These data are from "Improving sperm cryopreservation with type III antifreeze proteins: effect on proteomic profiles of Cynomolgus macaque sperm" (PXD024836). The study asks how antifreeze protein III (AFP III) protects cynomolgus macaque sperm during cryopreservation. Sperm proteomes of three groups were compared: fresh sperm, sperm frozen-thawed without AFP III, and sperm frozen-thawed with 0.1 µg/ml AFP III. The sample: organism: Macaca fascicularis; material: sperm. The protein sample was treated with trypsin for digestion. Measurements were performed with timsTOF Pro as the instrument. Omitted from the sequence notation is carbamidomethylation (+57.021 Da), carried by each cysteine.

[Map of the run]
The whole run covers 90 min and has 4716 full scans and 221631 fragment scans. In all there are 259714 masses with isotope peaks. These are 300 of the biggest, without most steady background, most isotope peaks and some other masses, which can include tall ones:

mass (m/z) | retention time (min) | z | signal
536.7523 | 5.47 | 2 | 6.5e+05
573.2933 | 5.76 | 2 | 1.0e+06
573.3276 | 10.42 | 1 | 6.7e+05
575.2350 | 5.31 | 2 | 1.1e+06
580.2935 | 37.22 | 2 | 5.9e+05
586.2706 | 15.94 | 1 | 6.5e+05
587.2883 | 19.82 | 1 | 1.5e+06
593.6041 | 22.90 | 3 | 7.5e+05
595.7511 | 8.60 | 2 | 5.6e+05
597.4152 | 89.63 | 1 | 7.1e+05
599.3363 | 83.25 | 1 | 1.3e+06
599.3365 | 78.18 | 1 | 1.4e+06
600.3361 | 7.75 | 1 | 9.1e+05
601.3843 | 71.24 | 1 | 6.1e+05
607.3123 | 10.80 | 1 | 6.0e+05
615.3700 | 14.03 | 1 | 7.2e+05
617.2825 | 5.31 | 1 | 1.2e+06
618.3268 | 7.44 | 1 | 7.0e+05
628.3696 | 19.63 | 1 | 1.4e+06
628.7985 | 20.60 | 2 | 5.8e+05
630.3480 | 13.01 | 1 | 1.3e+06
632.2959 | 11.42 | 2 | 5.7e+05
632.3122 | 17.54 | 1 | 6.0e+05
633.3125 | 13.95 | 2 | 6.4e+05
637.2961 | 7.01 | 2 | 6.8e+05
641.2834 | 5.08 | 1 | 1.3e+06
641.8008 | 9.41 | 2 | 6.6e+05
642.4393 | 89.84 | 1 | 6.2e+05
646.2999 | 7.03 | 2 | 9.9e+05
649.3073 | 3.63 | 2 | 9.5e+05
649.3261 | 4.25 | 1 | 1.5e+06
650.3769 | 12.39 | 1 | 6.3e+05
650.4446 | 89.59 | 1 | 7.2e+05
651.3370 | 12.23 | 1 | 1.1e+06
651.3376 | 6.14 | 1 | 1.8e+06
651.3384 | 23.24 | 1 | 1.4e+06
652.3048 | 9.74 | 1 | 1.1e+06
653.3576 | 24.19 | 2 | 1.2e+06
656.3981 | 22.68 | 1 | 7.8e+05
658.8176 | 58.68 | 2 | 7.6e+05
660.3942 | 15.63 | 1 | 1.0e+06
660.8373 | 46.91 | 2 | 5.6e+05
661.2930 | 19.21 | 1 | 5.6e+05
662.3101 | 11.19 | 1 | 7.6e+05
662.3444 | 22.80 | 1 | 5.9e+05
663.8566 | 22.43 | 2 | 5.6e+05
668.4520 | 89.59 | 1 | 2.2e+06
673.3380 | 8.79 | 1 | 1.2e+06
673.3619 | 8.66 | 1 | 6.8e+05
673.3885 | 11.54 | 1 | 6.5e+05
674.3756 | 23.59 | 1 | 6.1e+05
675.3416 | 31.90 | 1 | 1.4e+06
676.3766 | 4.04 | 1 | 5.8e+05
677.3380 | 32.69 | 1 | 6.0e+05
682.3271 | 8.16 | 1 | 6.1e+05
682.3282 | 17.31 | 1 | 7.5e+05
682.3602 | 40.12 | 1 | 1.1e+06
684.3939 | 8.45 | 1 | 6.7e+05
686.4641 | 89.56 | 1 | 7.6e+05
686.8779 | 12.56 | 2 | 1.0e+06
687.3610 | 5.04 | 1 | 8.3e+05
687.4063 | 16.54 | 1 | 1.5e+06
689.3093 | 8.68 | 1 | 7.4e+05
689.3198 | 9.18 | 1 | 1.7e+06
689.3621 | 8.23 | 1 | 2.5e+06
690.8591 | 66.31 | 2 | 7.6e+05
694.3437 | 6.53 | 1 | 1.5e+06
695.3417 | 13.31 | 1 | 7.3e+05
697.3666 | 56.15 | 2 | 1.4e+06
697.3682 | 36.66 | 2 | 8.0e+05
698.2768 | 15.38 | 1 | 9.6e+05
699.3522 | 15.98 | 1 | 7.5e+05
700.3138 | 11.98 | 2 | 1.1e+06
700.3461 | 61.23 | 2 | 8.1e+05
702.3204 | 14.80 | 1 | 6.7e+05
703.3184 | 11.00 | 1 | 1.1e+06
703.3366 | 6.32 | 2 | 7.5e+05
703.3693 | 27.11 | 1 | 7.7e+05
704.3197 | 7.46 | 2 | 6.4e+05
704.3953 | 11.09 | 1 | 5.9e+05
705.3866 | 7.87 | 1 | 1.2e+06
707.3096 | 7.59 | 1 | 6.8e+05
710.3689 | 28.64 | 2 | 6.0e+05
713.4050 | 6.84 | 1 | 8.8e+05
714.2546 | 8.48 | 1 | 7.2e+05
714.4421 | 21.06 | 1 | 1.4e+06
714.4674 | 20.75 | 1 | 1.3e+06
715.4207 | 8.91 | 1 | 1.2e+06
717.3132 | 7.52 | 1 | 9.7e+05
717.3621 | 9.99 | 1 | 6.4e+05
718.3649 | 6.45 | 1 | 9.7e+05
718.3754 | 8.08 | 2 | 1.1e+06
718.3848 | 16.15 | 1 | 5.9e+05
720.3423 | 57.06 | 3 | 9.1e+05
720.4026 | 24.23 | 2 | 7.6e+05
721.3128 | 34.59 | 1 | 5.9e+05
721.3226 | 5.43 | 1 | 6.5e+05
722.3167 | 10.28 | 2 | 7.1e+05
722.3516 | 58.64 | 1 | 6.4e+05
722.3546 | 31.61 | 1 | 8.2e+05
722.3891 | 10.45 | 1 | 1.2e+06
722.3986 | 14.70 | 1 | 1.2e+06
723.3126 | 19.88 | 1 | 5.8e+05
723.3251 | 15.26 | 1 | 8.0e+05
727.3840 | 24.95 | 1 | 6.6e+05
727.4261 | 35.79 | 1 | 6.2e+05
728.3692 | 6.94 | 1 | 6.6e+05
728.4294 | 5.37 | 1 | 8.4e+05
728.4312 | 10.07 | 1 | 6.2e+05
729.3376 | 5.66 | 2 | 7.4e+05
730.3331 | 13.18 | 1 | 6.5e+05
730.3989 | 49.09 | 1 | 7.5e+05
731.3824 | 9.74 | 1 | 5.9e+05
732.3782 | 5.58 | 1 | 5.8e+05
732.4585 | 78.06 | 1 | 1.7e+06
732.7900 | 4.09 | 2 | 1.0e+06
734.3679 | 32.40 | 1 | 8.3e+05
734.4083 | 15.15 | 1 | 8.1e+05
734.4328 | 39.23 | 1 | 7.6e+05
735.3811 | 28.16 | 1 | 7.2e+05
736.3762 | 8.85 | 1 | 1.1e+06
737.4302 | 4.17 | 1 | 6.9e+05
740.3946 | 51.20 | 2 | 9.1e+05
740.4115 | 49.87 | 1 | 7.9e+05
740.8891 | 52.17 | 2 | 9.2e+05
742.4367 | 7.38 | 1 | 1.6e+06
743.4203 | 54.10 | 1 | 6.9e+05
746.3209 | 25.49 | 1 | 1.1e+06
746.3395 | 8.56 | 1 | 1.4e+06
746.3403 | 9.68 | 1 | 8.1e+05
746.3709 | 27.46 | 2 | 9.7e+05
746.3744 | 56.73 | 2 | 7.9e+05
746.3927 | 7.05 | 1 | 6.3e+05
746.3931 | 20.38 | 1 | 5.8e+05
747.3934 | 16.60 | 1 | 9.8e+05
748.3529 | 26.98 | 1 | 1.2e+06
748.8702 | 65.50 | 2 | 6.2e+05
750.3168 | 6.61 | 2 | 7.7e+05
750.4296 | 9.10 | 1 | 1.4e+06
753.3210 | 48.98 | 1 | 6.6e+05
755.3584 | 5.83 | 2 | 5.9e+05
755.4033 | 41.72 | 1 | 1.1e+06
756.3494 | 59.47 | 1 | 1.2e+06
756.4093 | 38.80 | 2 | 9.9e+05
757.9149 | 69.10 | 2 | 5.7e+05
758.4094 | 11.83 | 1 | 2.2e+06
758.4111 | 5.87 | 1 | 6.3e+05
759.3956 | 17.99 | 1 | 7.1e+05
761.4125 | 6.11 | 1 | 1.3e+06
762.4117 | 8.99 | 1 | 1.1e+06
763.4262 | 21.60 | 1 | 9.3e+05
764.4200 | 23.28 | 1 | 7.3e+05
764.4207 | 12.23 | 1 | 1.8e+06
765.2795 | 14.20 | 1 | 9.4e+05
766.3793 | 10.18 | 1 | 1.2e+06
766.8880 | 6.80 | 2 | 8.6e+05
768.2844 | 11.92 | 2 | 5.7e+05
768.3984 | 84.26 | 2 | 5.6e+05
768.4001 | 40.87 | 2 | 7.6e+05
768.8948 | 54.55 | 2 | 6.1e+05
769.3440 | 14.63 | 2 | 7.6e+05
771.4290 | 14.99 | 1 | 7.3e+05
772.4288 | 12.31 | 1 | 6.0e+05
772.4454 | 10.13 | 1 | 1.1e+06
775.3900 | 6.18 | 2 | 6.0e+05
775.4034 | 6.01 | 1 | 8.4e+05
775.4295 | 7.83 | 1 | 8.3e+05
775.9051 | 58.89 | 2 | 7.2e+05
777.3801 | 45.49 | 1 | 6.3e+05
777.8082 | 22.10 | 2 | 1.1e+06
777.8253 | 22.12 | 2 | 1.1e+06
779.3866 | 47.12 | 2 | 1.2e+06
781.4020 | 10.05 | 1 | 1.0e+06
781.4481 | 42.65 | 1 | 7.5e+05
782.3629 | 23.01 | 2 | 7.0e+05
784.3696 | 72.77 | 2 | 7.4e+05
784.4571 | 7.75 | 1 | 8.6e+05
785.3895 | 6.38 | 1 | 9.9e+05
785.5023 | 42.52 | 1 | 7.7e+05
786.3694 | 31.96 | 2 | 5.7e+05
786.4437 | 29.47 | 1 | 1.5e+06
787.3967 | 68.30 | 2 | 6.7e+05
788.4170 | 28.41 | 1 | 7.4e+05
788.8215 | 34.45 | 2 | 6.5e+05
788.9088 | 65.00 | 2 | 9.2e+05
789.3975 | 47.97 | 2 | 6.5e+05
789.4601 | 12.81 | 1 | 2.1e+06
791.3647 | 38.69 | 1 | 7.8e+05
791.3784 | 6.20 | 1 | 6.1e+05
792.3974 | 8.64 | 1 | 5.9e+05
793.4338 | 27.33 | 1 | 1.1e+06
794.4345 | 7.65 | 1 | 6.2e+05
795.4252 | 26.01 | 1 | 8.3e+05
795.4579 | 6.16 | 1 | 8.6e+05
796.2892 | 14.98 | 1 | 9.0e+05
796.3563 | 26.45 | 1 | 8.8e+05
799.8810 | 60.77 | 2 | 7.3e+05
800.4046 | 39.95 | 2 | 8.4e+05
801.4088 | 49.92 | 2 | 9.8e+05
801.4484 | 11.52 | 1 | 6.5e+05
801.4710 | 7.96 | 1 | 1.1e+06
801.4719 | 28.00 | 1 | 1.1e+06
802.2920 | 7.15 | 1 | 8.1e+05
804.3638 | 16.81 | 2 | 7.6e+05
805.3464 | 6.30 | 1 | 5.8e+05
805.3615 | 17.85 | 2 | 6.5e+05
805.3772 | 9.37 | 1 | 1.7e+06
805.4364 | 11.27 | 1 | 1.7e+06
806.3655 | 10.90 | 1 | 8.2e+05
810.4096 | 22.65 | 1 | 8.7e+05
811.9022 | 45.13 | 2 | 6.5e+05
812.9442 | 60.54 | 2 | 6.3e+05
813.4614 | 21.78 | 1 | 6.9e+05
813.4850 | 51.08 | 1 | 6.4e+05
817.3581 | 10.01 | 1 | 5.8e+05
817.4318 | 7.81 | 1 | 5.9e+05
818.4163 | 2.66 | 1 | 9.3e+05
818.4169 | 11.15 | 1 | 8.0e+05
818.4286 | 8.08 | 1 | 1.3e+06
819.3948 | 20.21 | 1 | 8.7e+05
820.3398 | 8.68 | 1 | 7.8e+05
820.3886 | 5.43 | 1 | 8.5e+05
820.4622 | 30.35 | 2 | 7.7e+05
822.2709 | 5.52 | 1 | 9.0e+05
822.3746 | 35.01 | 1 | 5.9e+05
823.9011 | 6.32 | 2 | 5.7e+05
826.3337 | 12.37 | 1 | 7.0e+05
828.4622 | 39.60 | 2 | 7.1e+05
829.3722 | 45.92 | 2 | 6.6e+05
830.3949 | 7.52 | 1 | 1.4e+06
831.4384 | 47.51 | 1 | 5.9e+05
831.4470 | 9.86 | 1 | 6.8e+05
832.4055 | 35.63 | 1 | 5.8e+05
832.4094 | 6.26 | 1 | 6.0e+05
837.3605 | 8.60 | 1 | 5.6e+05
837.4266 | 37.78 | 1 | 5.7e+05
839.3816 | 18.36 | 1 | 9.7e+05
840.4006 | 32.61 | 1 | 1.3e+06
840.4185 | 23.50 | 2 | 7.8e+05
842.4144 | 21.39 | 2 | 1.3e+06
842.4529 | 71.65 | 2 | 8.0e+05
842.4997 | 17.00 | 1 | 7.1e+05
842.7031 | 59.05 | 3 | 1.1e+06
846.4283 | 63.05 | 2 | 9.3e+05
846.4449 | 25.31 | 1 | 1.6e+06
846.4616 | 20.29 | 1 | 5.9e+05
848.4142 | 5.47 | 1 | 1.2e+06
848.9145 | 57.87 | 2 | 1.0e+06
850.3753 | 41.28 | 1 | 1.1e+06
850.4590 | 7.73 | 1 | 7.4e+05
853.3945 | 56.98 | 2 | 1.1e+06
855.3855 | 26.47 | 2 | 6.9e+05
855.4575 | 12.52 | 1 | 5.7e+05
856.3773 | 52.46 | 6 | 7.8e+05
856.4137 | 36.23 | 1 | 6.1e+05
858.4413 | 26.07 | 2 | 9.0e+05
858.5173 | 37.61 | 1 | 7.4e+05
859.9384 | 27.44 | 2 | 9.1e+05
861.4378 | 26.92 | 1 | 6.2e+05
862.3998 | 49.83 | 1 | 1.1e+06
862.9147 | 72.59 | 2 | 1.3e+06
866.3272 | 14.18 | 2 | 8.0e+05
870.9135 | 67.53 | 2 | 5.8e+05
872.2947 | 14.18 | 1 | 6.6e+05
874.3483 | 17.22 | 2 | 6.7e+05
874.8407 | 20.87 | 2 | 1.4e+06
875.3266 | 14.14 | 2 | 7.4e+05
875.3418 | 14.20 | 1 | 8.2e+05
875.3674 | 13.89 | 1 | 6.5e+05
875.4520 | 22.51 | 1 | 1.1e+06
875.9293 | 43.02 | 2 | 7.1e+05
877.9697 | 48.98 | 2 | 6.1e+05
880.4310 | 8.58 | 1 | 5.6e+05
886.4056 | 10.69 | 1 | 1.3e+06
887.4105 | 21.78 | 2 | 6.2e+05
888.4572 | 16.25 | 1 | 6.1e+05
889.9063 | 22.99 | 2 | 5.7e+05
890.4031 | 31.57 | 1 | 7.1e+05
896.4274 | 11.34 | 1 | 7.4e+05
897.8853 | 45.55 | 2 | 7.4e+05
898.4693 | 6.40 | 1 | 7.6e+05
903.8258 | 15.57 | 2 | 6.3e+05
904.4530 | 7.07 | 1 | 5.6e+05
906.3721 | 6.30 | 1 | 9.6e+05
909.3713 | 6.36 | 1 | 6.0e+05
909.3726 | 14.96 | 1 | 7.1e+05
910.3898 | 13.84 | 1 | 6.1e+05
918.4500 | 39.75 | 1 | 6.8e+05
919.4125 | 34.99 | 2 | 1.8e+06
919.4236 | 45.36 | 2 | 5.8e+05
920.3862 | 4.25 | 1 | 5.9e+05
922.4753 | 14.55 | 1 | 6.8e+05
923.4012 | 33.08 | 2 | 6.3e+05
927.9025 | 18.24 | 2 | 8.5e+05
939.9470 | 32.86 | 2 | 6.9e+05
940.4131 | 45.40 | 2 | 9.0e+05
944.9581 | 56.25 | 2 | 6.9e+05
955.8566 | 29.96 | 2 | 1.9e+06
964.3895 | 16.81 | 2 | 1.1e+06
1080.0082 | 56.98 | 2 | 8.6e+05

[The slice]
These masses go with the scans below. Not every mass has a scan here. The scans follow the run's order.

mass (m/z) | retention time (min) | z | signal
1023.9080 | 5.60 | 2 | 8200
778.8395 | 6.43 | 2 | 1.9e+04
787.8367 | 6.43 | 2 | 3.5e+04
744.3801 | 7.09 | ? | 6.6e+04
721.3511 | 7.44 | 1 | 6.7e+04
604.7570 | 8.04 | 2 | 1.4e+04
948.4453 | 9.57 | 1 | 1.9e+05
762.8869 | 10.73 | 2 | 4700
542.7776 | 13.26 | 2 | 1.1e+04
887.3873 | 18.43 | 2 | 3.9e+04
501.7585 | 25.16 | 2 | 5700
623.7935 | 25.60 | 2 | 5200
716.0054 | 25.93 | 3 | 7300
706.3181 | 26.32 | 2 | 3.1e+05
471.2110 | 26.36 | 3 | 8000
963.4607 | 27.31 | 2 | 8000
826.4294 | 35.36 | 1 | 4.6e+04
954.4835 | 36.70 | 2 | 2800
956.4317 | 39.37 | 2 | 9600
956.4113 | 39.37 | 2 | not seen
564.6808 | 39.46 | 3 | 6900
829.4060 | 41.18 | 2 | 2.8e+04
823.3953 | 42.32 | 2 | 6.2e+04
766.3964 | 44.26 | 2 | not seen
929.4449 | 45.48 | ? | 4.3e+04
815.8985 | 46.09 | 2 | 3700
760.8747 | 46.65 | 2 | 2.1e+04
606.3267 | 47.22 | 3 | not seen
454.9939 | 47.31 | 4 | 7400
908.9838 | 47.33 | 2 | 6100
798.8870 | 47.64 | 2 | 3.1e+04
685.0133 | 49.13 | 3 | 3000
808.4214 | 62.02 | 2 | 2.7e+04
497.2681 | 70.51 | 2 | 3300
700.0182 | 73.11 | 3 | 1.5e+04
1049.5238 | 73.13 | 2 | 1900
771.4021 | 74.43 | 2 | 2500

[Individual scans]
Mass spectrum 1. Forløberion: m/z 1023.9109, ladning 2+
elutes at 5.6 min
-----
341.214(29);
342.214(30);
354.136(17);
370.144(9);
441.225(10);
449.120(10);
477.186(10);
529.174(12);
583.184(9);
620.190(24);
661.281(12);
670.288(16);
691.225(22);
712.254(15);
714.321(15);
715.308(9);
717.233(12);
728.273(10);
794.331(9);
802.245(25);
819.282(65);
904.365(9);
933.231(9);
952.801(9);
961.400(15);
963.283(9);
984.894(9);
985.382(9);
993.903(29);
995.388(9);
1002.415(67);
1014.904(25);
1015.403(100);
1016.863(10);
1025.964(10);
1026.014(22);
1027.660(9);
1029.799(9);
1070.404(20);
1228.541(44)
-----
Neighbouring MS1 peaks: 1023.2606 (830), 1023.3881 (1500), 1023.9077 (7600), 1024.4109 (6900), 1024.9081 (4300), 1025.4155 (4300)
Ion assignments:
- p-NH3++, 1015.403
- b6, 819.282
- y10, 1228.541
- y3, 341.214
- p-H2O++, 1014.904
- b6-NH3, 802.245
- b5, 691.225
- b8-NH3, 1070.404
- b3-NH3, 354.136
- y11-NH3++, 670.288
- y5, 661.281
- int QCC, 449.120
Suggested sequence: QNQCCQPK(+43.01)GNQCCPPK
How sure: toss-up, 40%
Could also be: none in contention

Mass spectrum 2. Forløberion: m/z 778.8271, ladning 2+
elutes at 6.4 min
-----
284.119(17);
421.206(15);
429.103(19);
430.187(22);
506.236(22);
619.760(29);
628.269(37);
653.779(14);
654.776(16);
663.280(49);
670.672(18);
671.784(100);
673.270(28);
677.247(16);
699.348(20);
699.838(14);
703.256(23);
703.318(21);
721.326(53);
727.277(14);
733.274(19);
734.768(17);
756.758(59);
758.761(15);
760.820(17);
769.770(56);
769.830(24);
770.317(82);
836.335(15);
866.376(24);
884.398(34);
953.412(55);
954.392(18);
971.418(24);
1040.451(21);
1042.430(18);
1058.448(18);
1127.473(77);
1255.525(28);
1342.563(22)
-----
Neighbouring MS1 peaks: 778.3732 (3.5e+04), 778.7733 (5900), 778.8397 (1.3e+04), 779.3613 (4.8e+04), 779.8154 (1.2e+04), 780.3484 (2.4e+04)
Ion assignments:
- y12++, 671.784
- p-NH3++, 770.317
- y10, 1127.473
- y8-H2O, 953.412
- y6, 721.326
- y11++, 628.269
- y7, 884.398
- y11-NH3++, 619.760
- y11, 1255.525
- b7, 673.270
- p-H2O++, 769.830
- y7-H2O, 866.376
- y8, 971.418
- y4, 506.236
- b4, 430.187
- y12, 1342.563
- y6-H2O, 703.318
- y9-H2O, 1040.451
- y9, 1058.448
- y8-NH3, 954.392
- b3-H2O, 284.119
- b8, 836.335
Suggested sequence: DVSQS(-18.01)SSYSQTEEK
How sure: toss-up, 50%
Could also be: DVSQSSS(-18.01)YSQTEEK (long shot, 15%); DVSQSS(-18.01)SYSQTEEK (long shot, 10%); DVSQSSSYS(-18.01)QTEEK (long shot, 10%)
Localization is not certain.

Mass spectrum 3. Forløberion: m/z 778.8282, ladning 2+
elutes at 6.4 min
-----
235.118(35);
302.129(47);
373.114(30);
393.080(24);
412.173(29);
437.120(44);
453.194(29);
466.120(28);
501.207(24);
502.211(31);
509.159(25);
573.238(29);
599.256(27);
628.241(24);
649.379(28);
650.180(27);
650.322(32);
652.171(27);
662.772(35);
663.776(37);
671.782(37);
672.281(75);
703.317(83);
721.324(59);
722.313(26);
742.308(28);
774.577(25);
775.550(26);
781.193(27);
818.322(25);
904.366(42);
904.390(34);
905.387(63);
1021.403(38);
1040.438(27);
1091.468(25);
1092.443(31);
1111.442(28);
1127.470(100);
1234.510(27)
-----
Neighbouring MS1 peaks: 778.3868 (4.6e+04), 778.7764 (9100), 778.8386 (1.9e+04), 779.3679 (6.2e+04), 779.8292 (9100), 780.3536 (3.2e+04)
Ion assignments:
- y10, 1127.470
- y6, 703.317
- b3, 302.129
- y12++, 671.782
- y12-H2O++, 662.772
- b4-H2O, 412.173
- y9, 1040.438
- y5-NH3, 599.256
Suggested sequence: DVSQSSSYSQT(-18.01)EEK
How sure: long shot, 10%
Could also be: DVSQSSS(-18.01)YSQTEEK (long shot, 10%); DVSQSS(-18.01)SYSQTEEK (long shot, 5%); DVSQSSSYSQTE(-18.01)EK (long shot, 5%)
Localization is not certain.

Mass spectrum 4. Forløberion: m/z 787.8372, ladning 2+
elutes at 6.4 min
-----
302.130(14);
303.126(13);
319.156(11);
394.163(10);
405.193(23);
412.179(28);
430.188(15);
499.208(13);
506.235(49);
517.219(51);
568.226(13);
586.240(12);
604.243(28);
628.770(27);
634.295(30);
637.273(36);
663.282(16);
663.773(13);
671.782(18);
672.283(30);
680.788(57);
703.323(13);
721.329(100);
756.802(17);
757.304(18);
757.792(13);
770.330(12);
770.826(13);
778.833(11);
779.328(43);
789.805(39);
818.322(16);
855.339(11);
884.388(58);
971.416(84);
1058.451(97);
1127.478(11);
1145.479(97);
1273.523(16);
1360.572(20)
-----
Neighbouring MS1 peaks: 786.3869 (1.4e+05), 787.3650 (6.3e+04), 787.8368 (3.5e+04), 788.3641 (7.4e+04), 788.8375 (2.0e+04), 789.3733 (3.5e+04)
Ion assignments:
- y6, 721.329
- y9, 1058.451
- y10, 1145.479
- y8, 971.416
- y7, 884.388
- y12++, 680.788
- b5, 517.219
- y4, 506.235
- p-NH3++, 779.328
- y11++, 637.273
- y5, 634.295
- b4-H2O, 412.179
- y3, 405.193
- y12, 1360.572
- y12-H2O++, 671.782
- b4, 430.188
- b3, 302.130
- b5-H2O, 499.208
- y6-H2O, 703.323
- int SQS, 303.126
- b6-H2O, 586.240
- y10-H2O, 1127.478
- p-H2O++, 778.833
Suggested sequence: DVSQSSSYSQTEEK
How sure: near certain, 99%
Could also be: none in contention

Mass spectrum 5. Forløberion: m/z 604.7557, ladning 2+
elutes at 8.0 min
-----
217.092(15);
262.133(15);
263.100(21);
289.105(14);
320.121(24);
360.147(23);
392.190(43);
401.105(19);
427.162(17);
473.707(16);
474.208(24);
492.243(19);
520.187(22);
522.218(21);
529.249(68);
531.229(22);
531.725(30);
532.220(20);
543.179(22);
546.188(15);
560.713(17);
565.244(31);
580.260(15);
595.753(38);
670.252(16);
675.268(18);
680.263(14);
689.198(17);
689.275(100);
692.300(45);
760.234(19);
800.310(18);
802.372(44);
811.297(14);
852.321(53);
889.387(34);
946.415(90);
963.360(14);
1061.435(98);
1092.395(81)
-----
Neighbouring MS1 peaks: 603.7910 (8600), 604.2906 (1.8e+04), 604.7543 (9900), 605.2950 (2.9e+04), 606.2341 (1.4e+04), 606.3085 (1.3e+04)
Ion assignments:
- y6, 689.275
- y10, 1061.435
- y9, 946.415
- y5, 529.249
- y7, 802.372
- y4, 392.190
- p-H2O++, 595.753
- y8, 889.387
- b3, 320.121
- y10++, 531.229
- y10-H2O++, 522.218
- b2, 263.100
- y9++, 473.707
- b6, 680.263
Suggested sequence: FDGSICHGGMK
How sure: near certain, 99%
Could also be: none in contention

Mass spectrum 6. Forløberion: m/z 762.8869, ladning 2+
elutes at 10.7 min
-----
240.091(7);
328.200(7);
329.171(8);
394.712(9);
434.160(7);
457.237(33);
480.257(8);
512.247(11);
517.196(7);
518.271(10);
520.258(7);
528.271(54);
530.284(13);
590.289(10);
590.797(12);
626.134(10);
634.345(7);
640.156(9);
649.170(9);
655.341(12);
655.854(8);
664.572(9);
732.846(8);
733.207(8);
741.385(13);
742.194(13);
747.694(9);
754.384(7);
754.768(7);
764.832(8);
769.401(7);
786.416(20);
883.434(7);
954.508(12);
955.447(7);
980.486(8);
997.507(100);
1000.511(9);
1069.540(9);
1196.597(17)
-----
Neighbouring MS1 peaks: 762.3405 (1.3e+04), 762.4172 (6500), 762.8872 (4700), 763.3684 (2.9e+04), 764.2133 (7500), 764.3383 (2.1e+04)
Ion assignments:
- y8, 997.507
- b5, 528.271
- b4, 457.237
- y6, 786.416
- y10, 1196.597
- y11++, 655.341
- y4, 518.271
- y10-NH3++, 590.289
- y8-NH3, 980.486
- p-NH3++, 754.384
- y7-NH3, 883.434
Suggested sequence: SQIQAPNPK(+43.01)QQSR
How sure: very likely, 85%
Could also be: none in contention

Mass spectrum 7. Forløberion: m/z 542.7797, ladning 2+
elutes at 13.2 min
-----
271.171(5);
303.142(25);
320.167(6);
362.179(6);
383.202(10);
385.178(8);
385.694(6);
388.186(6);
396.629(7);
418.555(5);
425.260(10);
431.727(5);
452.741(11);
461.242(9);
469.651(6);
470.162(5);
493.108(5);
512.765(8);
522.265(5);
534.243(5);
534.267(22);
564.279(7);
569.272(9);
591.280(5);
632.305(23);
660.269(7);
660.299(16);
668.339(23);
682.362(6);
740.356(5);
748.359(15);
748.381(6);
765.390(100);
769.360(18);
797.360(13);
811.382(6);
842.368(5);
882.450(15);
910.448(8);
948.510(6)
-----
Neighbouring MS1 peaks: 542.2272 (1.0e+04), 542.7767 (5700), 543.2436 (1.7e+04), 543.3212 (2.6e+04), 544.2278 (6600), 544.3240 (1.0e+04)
Ion assignments:
- y6, 765.390
- b2-NH3, 303.142
- y5, 668.339
- a5, 632.305
- p-NH3++, 534.267
- a6, 769.360
- b5, 660.299
- y6-NH3, 748.359
- a7, 882.450
- b6, 797.360
- y7-NH3++, 452.741
- y3, 425.260
- y6++, 383.202
- y7++, 461.242
- b7, 910.448
- b2, 320.167
- int PNEHL, 591.280
- y2-NH3, 271.171
Suggested sequence: YRPNEHLR
How sure: near certain, 99%
Could also be: none in contention

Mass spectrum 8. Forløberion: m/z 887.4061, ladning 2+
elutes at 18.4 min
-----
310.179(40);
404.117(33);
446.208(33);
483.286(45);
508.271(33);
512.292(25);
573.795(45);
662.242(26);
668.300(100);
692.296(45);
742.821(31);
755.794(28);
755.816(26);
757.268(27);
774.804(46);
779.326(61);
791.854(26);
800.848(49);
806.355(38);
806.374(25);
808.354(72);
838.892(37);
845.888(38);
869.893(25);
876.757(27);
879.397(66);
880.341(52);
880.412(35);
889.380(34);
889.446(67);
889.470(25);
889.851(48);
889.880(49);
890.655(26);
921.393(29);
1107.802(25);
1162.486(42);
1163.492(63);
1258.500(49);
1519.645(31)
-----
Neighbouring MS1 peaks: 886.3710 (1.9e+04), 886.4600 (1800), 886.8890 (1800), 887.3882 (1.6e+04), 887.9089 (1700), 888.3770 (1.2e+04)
Ion assignments:
- y5, 668.300
- y13-NH3++, 800.848
- b5, 483.286
- y9, 1162.486
- y4, 508.271
- b13-H2O++, 755.816
Suggested sequence: GVVQVENENHCDFVK
How sure: toss-up, 50%
Could also be: none in contention

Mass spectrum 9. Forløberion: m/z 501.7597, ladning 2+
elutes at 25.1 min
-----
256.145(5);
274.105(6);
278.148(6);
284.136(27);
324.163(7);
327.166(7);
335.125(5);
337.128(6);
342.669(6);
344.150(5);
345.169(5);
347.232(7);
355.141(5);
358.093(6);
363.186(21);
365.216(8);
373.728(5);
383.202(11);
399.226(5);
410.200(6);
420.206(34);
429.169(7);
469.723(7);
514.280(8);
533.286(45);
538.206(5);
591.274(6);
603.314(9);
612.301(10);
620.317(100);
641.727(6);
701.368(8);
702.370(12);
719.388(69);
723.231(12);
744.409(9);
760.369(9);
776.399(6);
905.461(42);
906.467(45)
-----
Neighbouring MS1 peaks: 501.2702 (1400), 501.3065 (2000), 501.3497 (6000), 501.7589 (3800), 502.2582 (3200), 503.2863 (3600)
Ion assignments:
- y6, 620.317
- y7, 719.388
- y8 iso1, 906.467
- y5, 533.286
- y8, 905.461
- y4, 420.206
- b2, 284.136
- y3, 363.186
- b3, 383.202
- y7-H2O, 701.368
- a2, 256.145
- y3-H2O, 345.169
Suggested sequence: PWVSLGSEK
How sure: near certain, 99%
Could also be: none in contention

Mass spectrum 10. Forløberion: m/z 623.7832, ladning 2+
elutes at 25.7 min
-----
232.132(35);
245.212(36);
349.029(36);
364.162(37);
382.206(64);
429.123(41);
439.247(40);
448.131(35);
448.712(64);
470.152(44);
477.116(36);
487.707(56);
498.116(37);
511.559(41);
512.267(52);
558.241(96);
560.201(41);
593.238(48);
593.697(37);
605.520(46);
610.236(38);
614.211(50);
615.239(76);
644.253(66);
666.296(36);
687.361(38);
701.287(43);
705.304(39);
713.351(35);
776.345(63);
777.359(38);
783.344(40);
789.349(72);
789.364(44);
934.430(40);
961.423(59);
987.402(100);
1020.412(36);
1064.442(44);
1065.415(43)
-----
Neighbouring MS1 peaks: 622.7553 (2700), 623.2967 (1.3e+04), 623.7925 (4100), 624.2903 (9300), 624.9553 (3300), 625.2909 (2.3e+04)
Ion assignments:
- b5, 558.241
- y6, 776.345
Suggested sequence: LDNQSQEEQR
How sure: toss-up, 45%
Could also be: none in contention

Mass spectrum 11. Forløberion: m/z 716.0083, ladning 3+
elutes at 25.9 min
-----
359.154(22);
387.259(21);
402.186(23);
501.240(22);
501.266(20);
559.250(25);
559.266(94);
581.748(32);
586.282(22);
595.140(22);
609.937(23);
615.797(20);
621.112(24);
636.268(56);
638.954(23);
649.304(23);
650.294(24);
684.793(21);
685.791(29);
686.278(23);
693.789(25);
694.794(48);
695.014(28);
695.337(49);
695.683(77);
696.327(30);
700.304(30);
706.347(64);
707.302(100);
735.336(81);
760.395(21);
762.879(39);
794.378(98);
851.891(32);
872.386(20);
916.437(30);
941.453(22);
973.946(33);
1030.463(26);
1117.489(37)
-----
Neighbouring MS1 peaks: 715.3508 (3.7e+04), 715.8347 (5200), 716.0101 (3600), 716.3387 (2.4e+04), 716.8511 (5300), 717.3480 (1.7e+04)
Ion assignments:
- y15++, 794.378
- b5, 559.266
- y7, 735.336
- b13++, 706.347
- y6, 636.268
- y11, 1117.489
- y16++, 851.891
- b8, 916.437
- y10, 1030.463
- y11++, 559.250
- b7++, 402.186
- y18+++, 649.304
- int DKD, 359.154
- y12++, 615.797
- y8, 872.386
Suggested sequence: SLDKDPM(+15.99)LLSGTHVMEGSGR
How sure: very likely, 90%
Could also be: none in contention

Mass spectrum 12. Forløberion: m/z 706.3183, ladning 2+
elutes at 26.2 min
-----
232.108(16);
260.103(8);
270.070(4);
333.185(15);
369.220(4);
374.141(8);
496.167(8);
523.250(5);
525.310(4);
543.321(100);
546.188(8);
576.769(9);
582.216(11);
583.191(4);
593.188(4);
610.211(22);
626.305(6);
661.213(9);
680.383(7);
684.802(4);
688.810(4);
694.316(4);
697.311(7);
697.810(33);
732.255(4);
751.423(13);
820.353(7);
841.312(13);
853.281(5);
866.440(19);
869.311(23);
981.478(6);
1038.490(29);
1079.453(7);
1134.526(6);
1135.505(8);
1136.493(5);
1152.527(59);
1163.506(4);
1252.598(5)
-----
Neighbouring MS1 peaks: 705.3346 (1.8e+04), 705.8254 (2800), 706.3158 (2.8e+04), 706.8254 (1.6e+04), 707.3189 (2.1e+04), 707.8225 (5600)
Ion assignments:
- y4, 543.321
- y10, 1152.527
- p-NH3++, 697.810
- y9, 1038.490
- b8, 869.311
- y7, 866.440
- a2, 232.108
- y2, 333.185
- y6, 751.423
- a8, 841.312
- y10++, 576.769
- b6, 661.213
- b2, 260.103
- b3, 374.141
- y10-NH3, 1135.505
- b5, 546.188
- b10, 1079.453
- y5, 680.383
- p-H2O++, 697.311
- y11++, 626.305
- y10-H2O, 1134.526
- y8, 981.478
- b7, 732.255
- y4-H2O, 525.310
Suggested sequence: CVNGDDAHPLWK
How sure: near certain, 99%
Could also be: none in contention

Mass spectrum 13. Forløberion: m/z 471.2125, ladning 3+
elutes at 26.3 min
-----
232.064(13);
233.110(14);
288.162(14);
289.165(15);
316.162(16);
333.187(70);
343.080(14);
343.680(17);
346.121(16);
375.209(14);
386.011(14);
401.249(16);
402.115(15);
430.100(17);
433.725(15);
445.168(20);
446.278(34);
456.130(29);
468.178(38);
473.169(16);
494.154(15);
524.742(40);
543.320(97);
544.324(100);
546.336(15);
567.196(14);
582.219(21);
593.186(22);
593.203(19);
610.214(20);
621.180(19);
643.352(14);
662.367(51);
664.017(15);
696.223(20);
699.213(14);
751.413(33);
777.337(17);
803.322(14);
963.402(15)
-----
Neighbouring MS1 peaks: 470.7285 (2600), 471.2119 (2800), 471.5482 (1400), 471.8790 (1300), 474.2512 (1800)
The same neutral mass as scan 12, in a different charge state and at about the same time. Recurring here: that scan's y2, y4 and y6.
Ion assignments:
- y4, 543.320
- y2, 333.187
- y6, 751.413
- y2-NH3, 316.162
- y7++, 433.725
Suggested sequence: CVNGDDAHPLWK
How sure: very likely, 90%
Could also be: none in contention

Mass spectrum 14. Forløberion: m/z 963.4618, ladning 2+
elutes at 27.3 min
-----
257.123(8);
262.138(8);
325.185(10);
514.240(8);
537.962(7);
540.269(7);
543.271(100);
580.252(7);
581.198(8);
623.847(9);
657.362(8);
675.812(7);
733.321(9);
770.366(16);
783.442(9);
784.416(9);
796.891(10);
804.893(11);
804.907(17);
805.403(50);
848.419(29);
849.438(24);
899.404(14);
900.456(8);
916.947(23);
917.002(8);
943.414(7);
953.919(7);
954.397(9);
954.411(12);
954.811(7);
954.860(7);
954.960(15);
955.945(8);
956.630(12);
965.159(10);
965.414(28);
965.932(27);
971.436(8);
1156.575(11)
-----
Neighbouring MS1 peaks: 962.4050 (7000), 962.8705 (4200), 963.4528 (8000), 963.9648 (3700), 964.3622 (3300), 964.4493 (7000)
Ion assignments:
- y5, 543.271
- y16++, 848.419
- y15++, 804.907
- b7, 770.366
- p-NH3++, 954.960
- b8, 899.404
- y11, 1156.575
- int PVQ, 325.185
- y7, 784.416
- b5, 514.240
Suggested sequence: TESPVQQEATAQIPDSPK
How sure: very likely, 90%
Could also be: none in contention

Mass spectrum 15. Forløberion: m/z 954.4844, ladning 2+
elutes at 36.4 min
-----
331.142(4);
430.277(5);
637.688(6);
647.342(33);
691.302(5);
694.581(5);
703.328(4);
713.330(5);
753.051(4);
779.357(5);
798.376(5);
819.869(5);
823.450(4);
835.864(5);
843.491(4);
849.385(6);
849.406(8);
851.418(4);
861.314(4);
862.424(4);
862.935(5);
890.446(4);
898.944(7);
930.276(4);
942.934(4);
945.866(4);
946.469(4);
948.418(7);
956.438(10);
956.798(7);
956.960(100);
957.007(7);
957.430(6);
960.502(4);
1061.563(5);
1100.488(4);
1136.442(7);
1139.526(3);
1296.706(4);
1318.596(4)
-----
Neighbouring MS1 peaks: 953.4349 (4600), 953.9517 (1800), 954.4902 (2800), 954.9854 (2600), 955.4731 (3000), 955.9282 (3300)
Ion assignments:
- y6, 647.342
- y8, 849.406
- b9, 960.502
- y16++, 862.424
Suggested sequence: IAPEEHAVLVSDPPLSPH
How sure: likely, 65%
Could also be: none in contention

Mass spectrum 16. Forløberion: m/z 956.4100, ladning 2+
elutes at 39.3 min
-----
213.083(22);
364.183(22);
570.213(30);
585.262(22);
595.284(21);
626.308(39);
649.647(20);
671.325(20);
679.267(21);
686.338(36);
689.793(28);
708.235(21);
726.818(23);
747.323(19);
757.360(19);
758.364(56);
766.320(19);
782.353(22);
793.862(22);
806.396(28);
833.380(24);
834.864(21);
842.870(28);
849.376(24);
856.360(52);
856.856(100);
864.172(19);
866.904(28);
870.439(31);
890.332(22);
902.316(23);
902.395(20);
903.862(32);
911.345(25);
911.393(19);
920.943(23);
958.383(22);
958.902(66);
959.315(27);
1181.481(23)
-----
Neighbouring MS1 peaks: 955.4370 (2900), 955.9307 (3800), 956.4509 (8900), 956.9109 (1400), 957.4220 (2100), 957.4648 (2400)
Ion assignments:
- y16++ iso1, 856.856
- y16++, 856.360
- y6, 626.308
- y8, 870.439
- b9, 911.345
- b3, 364.183
- y7, 757.360
- y15-NH3++, 766.320
Suggested sequence: TVYGGGCSEMLMAHAVTQ
How sure: very likely, 85%
Could also be: none in contention

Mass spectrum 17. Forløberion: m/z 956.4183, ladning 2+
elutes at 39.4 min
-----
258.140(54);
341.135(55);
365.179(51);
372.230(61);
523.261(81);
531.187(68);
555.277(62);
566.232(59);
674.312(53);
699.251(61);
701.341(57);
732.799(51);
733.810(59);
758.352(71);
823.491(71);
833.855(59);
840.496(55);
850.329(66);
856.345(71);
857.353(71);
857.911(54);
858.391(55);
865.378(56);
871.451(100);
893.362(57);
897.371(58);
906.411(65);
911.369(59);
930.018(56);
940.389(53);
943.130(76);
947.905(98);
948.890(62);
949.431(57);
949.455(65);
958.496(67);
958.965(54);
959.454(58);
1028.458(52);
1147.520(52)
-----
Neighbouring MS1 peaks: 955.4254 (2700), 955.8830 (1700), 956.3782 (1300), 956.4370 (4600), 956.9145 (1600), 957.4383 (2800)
Ion assignments:
- p-NH3++, 947.905
- y5, 555.277
- b9, 911.369
- y17-NH3++, 897.371
- b9-H2O, 893.362
Suggested sequence: TVYGGGCSEMLMAHAVTQ
How sure: toss-up, 50%
Could also be: QSSGSANAGFNSNRANSSR (long shot, 15%)
Another sequence also explains some of the peaks.

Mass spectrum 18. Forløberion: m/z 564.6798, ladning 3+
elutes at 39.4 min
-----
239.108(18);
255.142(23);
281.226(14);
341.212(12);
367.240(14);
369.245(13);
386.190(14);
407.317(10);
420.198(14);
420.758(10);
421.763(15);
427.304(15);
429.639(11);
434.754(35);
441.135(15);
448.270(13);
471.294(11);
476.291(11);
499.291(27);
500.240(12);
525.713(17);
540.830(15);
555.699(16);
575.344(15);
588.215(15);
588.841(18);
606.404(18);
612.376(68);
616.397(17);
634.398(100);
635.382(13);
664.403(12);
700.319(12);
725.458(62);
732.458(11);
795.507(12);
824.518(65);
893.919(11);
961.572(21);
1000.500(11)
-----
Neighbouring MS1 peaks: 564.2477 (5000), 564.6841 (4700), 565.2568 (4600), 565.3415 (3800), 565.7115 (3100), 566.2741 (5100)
Ion assignments:
- b6, 634.398
- y5, 612.376
- y7, 824.518
- y6, 725.458
- b8++, 434.754
- y4, 499.291
- y2-NH3, 255.142
- y8, 961.572
- a6, 606.404
- b10++, 540.830
- int PLPLGP, 575.344
- b3, 367.240
- int LQV, 341.212
Suggested sequence: RPLPLGPHVLLQVPR
How sure: very likely, 90%
Could also be: none in contention

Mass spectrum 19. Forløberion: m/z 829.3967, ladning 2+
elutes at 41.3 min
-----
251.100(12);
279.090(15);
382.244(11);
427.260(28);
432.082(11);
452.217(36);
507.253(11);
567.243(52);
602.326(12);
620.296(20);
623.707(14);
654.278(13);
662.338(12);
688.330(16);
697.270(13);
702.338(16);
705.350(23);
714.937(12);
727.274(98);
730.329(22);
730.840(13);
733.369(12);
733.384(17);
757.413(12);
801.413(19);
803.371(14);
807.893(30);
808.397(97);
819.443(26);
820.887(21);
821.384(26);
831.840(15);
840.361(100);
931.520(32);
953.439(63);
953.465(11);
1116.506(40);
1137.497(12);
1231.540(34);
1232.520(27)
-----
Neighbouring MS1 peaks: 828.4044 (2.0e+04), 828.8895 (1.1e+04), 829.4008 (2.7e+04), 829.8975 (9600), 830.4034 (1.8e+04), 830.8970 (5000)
Ion assignments:
- y6, 840.361
- y5, 727.274
- y7, 953.439
- y4, 567.243
- y8, 1116.506
- y3, 452.217
- y9, 1231.540
- b8, 931.520
- b4, 427.260
- p-NH3++ iso1, 821.384
- b6, 705.350
- y11++, 730.329
- p-NH3++, 820.887
- b7-NH3, 801.413
- b6-NH3, 688.330
Suggested sequence: VVGK(+43.01)DYLLCDYNR
How sure: very likely, 90%
Could also be: none in contention

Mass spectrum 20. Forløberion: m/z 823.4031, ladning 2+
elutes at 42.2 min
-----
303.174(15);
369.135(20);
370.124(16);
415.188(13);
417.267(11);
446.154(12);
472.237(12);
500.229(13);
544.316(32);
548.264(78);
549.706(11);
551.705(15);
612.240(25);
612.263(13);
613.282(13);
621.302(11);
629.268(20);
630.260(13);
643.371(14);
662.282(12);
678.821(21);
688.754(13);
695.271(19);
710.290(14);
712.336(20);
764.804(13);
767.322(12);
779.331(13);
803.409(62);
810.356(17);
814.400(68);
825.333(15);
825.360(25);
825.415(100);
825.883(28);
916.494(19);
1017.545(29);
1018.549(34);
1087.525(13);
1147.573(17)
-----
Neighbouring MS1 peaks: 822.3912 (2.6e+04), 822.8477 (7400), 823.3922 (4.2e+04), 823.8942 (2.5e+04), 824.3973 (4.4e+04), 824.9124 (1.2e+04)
Ion assignments:
- p-H2O++, 814.400
- y6, 803.409
- y8 iso1, 1018.549
- y4, 544.316
- y8, 1017.545
- b5-NH3, 612.240
- b3-H2O, 369.135
- b5, 629.268
- y7, 916.494
- b3-NH3, 370.124
- y2, 303.174
- b4, 500.229
- a4, 472.237
Suggested sequence: QEELETLCVQLQR
How sure: near certain, 99%
Could also be: none in contention

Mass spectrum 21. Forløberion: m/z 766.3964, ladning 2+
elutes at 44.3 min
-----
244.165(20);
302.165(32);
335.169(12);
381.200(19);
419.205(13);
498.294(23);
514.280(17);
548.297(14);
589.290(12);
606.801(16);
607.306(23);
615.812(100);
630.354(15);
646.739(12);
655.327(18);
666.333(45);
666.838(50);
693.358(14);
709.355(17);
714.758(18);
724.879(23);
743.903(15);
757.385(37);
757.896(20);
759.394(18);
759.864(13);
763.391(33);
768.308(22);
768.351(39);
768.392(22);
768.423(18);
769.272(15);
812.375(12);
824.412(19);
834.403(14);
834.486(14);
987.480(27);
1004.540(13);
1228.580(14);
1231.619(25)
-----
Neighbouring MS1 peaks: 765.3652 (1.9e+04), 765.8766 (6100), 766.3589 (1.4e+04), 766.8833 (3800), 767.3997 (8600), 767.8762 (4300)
Ion assignments:
- y10++, 615.812
- y11++ iso1, 666.838
- y11++, 666.333
- p-H2O++, 757.385
- y6, 763.391
- b3, 302.165
- y10-NH3++, 607.306
- p-NH3++, 757.896
- y2, 244.165
- y10-H2O++, 606.801
- y8, 1004.540
Suggested sequence: SLTPEQIENIYPK
How sure: toss-up, 55%
Could also be: none in contention

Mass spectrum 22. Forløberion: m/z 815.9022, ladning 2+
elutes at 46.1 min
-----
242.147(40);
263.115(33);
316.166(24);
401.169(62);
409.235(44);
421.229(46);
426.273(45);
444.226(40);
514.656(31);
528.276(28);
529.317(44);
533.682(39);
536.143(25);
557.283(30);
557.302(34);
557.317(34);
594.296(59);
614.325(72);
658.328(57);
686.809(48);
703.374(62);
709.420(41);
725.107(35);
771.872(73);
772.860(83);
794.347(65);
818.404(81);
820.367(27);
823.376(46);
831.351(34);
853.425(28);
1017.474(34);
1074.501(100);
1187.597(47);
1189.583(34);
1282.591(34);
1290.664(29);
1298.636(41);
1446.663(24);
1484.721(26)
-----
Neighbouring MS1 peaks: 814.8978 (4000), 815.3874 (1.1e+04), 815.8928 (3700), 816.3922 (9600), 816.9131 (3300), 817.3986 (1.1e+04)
Ion assignments:
- y9, 1074.501
- y13-NH3++, 771.872
- b6, 614.325
- y10++, 594.296
- y11++, 658.328
- y10, 1187.597
- a5, 529.317
- y11-NH3, 1298.636
- b4, 444.226
- b5, 557.317
- y8, 1017.474
- y4, 557.283
- b13, 1484.721
- b3, 316.166
- y12, 1446.663
Suggested sequence: AIMQLGSIMEHCIK
How sure: near certain, 99%
Could also be: none in contention

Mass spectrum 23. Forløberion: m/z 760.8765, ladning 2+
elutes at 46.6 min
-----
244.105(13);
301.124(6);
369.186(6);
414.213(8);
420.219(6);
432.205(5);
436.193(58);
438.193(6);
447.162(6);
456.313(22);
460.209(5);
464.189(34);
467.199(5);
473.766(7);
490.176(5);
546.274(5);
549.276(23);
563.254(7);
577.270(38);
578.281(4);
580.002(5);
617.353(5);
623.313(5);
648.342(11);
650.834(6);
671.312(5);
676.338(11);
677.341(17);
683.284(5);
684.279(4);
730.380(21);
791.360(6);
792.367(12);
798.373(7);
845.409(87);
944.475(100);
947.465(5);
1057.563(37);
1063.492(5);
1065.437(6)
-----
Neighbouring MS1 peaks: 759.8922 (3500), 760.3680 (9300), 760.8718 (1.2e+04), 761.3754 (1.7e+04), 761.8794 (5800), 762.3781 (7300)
Ion assignments:
- y8, 944.475
- y7, 845.409
- a4, 436.193
- b5, 577.270
- y9, 1057.563
- b4, 464.189
- a5, 549.276
- y4, 456.313
- y6, 730.380
- int GW, 244.105
- b6, 676.338
- a6, 648.342
- b7, 791.360
- b9, 1065.437
- int GGW, 301.124
- y11++, 650.834
Suggested sequence: YGGWIVDNCPIVK
How sure: near certain, 99%
Could also be: none in contention

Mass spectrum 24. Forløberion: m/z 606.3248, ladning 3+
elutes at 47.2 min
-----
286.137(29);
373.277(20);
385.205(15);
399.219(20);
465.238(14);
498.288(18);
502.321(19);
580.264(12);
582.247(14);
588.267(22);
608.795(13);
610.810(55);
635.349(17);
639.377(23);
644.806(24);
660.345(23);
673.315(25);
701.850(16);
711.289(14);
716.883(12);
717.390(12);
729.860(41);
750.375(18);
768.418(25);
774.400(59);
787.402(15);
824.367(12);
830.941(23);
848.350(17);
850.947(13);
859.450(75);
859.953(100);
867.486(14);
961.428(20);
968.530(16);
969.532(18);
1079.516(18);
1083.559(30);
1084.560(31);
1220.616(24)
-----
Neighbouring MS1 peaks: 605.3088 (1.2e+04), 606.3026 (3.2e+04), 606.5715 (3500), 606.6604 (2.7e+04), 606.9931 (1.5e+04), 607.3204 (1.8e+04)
Ion assignments:
- y15++ iso1, 859.953
- y15++, 859.450
- y13++, 774.400
- y10++, 610.810
- y9 iso1, 1084.560
- y9, 1083.559
- int GID, 286.137
- y6, 768.418
- y10, 1220.616
- y11++, 660.345
- y14++, 830.941
- y5, 639.377
- int GIDL, 399.219
- y3, 373.277
- y4, 502.321
- y8 iso1, 969.532
- b5, 498.288
- y8, 968.530
- b4, 385.205
- y7, 867.486
- int DLVH, 465.238
- y15-NH3++, 850.947
- y12++ iso1, 717.390
- y12++, 716.883
Suggested sequence: VGIDLVHDTVEHELIK
How sure: near certain, 99%
Could also be: none in contention

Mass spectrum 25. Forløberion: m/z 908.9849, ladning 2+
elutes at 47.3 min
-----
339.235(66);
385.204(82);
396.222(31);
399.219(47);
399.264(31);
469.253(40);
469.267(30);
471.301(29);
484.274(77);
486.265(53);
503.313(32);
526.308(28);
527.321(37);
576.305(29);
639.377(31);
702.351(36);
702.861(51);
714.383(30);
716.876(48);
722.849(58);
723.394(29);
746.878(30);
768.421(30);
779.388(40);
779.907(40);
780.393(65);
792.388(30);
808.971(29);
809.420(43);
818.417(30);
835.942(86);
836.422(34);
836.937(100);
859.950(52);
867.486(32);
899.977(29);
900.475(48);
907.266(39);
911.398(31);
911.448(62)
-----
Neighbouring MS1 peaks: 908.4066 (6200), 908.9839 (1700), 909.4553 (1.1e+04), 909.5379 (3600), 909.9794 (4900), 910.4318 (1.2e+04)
The same neutral mass as scan 24, at another charge and at about the same time. The peaks in common include scan 24's b4, y5, y6, y7 and y12++.
Ion assignments:
- b15++, 835.942
- b4, 385.204
- b13++, 722.849
- y12++, 716.876
- p-NH3++, 900.475
- int GIDL, 399.219
- b14++, 779.388
- y7, 867.486
- y5, 639.377
- y6, 768.421
- p-H2O++, 899.977
Suggested sequence: VGIDLVHDTVEHELIK
How sure: very likely, 90%
Could also be: none in contention

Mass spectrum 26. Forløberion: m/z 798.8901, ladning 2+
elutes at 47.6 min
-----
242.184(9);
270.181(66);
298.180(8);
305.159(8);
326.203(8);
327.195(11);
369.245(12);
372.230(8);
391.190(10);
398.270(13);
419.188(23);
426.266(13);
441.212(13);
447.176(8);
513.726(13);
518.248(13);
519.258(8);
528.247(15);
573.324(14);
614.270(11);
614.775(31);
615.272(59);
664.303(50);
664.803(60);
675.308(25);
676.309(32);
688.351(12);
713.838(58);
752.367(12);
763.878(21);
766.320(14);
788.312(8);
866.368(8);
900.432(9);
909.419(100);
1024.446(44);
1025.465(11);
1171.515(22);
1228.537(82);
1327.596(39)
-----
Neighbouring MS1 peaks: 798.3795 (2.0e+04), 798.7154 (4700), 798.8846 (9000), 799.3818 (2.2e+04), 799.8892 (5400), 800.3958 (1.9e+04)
Ion assignments:
- y7, 909.419
- y10, 1228.537
- b3, 270.181
- y11++ iso1, 664.803
- y12++, 713.838
- y11++, 664.303
- y8, 1024.446
- y11, 1327.596
- y10++, 614.775
- y5, 675.308
- int VGFD, 419.188
- y9, 1171.515
- y4, 528.247
- b6, 573.324
- y3, 441.212
- b5, 426.266
- a5, 398.270
- b4, 369.245
- b7, 688.351
- a3, 242.184
Suggested sequence: AVVVGFDPHFSYMK
How sure: near certain, 99%
Could also be: none in contention

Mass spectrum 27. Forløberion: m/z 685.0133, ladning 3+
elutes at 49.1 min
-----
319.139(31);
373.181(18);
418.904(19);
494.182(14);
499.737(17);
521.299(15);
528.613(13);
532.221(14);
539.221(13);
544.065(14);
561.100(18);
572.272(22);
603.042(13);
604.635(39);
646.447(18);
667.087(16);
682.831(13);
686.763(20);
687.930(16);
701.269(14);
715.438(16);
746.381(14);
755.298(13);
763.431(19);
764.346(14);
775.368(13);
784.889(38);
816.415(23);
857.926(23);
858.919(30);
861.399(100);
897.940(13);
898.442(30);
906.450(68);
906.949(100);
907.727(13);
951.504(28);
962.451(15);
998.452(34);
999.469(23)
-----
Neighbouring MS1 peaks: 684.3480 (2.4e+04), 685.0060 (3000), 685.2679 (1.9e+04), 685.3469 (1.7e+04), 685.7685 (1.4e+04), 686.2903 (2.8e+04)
Ion assignments:
- y8, 861.399
- y16++ iso1, 906.949
- y16++, 906.450
- y16+++, 604.635
- y9, 998.452
- y2, 319.139
- y15++, 857.926
- int QPF, 373.181
- y9++, 499.737
- y7, 764.346
- y16-NH3++, 897.940
Suggested sequence: IQPFQNLTLHPASSSLHY
How sure: very likely, 90%
Could also be: none in contention

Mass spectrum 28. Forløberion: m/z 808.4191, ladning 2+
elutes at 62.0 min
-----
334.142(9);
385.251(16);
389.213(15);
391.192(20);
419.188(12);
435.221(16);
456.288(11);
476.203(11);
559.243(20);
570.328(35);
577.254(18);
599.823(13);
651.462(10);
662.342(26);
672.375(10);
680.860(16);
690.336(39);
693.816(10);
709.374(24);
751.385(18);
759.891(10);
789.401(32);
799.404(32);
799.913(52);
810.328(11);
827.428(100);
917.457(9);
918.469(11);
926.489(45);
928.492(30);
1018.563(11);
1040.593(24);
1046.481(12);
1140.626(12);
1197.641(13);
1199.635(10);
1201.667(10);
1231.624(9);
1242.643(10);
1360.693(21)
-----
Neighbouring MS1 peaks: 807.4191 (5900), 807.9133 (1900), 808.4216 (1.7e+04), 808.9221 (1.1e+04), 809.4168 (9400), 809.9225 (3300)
Ion assignments:
- y8, 827.428
- p-NH3++, 799.913
- y9, 926.489
- b7, 690.336
- y6, 570.328
- b8, 789.401
- p-H2O++, 799.404
- a7, 662.342
- y14++, 709.374
- y13, 1360.693
- b6-H2O, 559.243
- a4, 391.192
- y15-NH3++, 751.385
- b6, 577.254
- int YGTL, 435.221
- y13++, 680.860
- y3, 385.251
- y12, 1197.641
- b4, 419.188
- y11, 1140.626
- b5, 476.203
- y4, 456.288
- y15++, 759.891
- b9, 917.457
Suggested sequence: PTGYGTLVQEGGAPIR
How sure: near certain, 99%
Could also be: none in contention

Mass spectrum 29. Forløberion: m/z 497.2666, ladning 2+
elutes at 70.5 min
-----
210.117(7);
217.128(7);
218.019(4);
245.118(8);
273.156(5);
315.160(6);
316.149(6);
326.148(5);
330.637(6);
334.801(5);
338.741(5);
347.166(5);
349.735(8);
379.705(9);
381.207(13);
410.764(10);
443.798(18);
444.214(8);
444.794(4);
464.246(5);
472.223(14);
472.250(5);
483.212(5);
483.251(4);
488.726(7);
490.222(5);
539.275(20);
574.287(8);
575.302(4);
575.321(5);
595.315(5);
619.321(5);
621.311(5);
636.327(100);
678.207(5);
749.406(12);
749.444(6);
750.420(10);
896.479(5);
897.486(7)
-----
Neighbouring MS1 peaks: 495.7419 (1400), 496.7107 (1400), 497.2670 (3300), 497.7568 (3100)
Ion assignments:
- y6, 636.327
- y5, 539.275
- y3, 381.207
- y7, 749.406
- a2, 217.128
- y8, 896.479
- int PGTSF, 490.222
- b6-H2O, 595.315
- y4-H2O, 464.246
Suggested sequence: PFLPGTSFK
How sure: near certain, 99%
Could also be: none in contention

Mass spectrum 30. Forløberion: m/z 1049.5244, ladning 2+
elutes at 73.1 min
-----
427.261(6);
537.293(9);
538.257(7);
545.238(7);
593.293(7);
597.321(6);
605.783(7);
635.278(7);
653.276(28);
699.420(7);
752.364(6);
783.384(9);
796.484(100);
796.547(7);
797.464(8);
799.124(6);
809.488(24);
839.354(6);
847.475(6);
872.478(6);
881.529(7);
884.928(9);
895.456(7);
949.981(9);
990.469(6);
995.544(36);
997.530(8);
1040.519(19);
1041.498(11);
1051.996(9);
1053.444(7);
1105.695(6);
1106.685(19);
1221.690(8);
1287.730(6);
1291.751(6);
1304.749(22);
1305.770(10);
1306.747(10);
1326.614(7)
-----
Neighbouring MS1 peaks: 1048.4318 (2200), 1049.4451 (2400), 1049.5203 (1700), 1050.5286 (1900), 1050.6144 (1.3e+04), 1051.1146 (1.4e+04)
Ion assignments:
- b6, 653.276
- p-H2O++, 1040.519
- b5, 538.257
- b6-H2O, 635.278
- b7, 839.354
Suggested sequence: EALHSDWLPFELLASGGQK
How sure: toss-up, 60%
Could also be: none in contention

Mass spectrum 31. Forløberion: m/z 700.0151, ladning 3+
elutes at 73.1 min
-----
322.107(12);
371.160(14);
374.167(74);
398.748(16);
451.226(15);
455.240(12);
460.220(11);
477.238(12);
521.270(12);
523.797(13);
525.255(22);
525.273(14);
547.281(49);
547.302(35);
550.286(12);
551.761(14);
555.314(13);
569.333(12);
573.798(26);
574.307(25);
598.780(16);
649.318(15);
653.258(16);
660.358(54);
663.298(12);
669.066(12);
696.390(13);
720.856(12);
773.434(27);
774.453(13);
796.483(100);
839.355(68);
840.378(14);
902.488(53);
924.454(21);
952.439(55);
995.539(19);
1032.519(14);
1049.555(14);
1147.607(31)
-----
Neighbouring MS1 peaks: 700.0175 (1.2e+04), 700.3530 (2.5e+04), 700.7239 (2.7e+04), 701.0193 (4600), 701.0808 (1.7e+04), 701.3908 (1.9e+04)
Ion assignments:
- int PFE, 374.167
- b7, 839.355
- b8, 952.439
- y7, 660.358
- y9, 902.488
- y6, 547.281
- y8, 773.434
- y11++, 573.798
- b9++, 525.255
- a8, 924.454
- b10++, 598.780
- b4, 451.226
- y10-NH3, 1032.519
- y10++, 525.273
- y10, 1049.555
- b11++, 663.298
Suggested sequence: EALHSDWLPFELLASGGQK
How sure: very likely, 90%
Could also be: none in contention

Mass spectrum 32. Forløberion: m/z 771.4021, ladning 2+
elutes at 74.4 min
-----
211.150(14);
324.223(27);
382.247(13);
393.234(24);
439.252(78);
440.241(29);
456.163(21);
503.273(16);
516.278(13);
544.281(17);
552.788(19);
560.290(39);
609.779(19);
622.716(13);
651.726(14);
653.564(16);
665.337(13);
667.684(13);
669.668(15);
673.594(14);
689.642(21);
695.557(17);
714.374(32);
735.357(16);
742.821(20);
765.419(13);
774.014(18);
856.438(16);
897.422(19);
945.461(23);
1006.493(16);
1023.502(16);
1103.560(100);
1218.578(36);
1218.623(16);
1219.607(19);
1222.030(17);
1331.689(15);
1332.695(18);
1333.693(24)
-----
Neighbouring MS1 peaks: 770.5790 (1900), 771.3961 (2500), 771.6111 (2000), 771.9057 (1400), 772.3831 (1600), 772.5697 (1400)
Ion assignments:
- y10, 1103.560
- b4, 439.252
- y5, 560.290
- y11, 1218.578
- y13-NH3++, 714.374
- b3, 324.223
- y12 iso2, 1333.693
- y12 iso1, 1332.695
- y4, 503.273
- y9, 1006.493
- y12, 1331.689
Suggested sequence: PILDPADFLGLQDK
How sure: likely, 70%
Could also be: none in contention

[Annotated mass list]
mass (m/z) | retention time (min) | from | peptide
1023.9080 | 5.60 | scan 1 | QNQCCQPK(+43.01)GNQCCPPK (only a guess)
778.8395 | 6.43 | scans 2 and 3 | DVSQS(-18.01)SSYSQTEEK (site uncertain)
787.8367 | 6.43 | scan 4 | DVSQSSSYSQTEEK
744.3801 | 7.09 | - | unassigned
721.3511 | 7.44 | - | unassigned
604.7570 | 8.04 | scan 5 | FDGSICHGGMK
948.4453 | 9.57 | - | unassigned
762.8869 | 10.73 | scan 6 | SQIQAPNPK(+43.01)QQSR
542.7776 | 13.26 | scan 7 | YRPNEHLR
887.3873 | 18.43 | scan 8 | GVVQVENENHCDFVK (uncertain)
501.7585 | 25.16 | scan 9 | PWVSLGSEK
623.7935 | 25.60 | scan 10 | LDNQSQEEQR (only a guess)
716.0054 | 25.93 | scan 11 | SLDKDPM(+15.99)LLSGTHVMEGSGR
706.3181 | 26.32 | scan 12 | CVNGDDAHPLWK
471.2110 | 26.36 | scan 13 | CVNGDDAHPLWK
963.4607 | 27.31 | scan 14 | TESPVQQEATAQIPDSPK
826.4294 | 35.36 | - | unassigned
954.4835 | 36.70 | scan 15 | IAPEEHAVLVSDPPLSPH (uncertain)
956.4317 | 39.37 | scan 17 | TVYGGGCSEMLMAHAVTQ (uncertain)
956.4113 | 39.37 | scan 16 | TVYGGGCSEMLMAHAVTQ
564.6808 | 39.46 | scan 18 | RPLPLGPHVLLQVPR
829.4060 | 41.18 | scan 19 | VVGK(+43.01)DYLLCDYNR
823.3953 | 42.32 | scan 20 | QEELETLCVQLQR
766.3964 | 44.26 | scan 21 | SLTPEQIENIYPK (uncertain)
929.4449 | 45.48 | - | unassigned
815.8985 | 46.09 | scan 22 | AIMQLGSIMEHCIK
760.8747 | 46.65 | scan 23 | YGGWIVDNCPIVK
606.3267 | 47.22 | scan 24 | VGIDLVHDTVEHELIK
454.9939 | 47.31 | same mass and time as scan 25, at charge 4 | VGIDLVHDTVEHELIK
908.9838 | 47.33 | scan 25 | VGIDLVHDTVEHELIK
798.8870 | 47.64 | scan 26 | AVVVGFDPHFSYMK
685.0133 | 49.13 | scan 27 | IQPFQNLTLHPASSSLHY
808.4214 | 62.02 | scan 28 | PTGYGTLVQEGGAPIR
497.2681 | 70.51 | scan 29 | PFLPGTSFK
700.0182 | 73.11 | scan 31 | EALHSDWLPFELLASGGQK
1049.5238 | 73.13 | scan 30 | EALHSDWLPFELLASGGQK (uncertain)
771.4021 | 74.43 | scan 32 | PILDPADFLGLQDK (uncertain)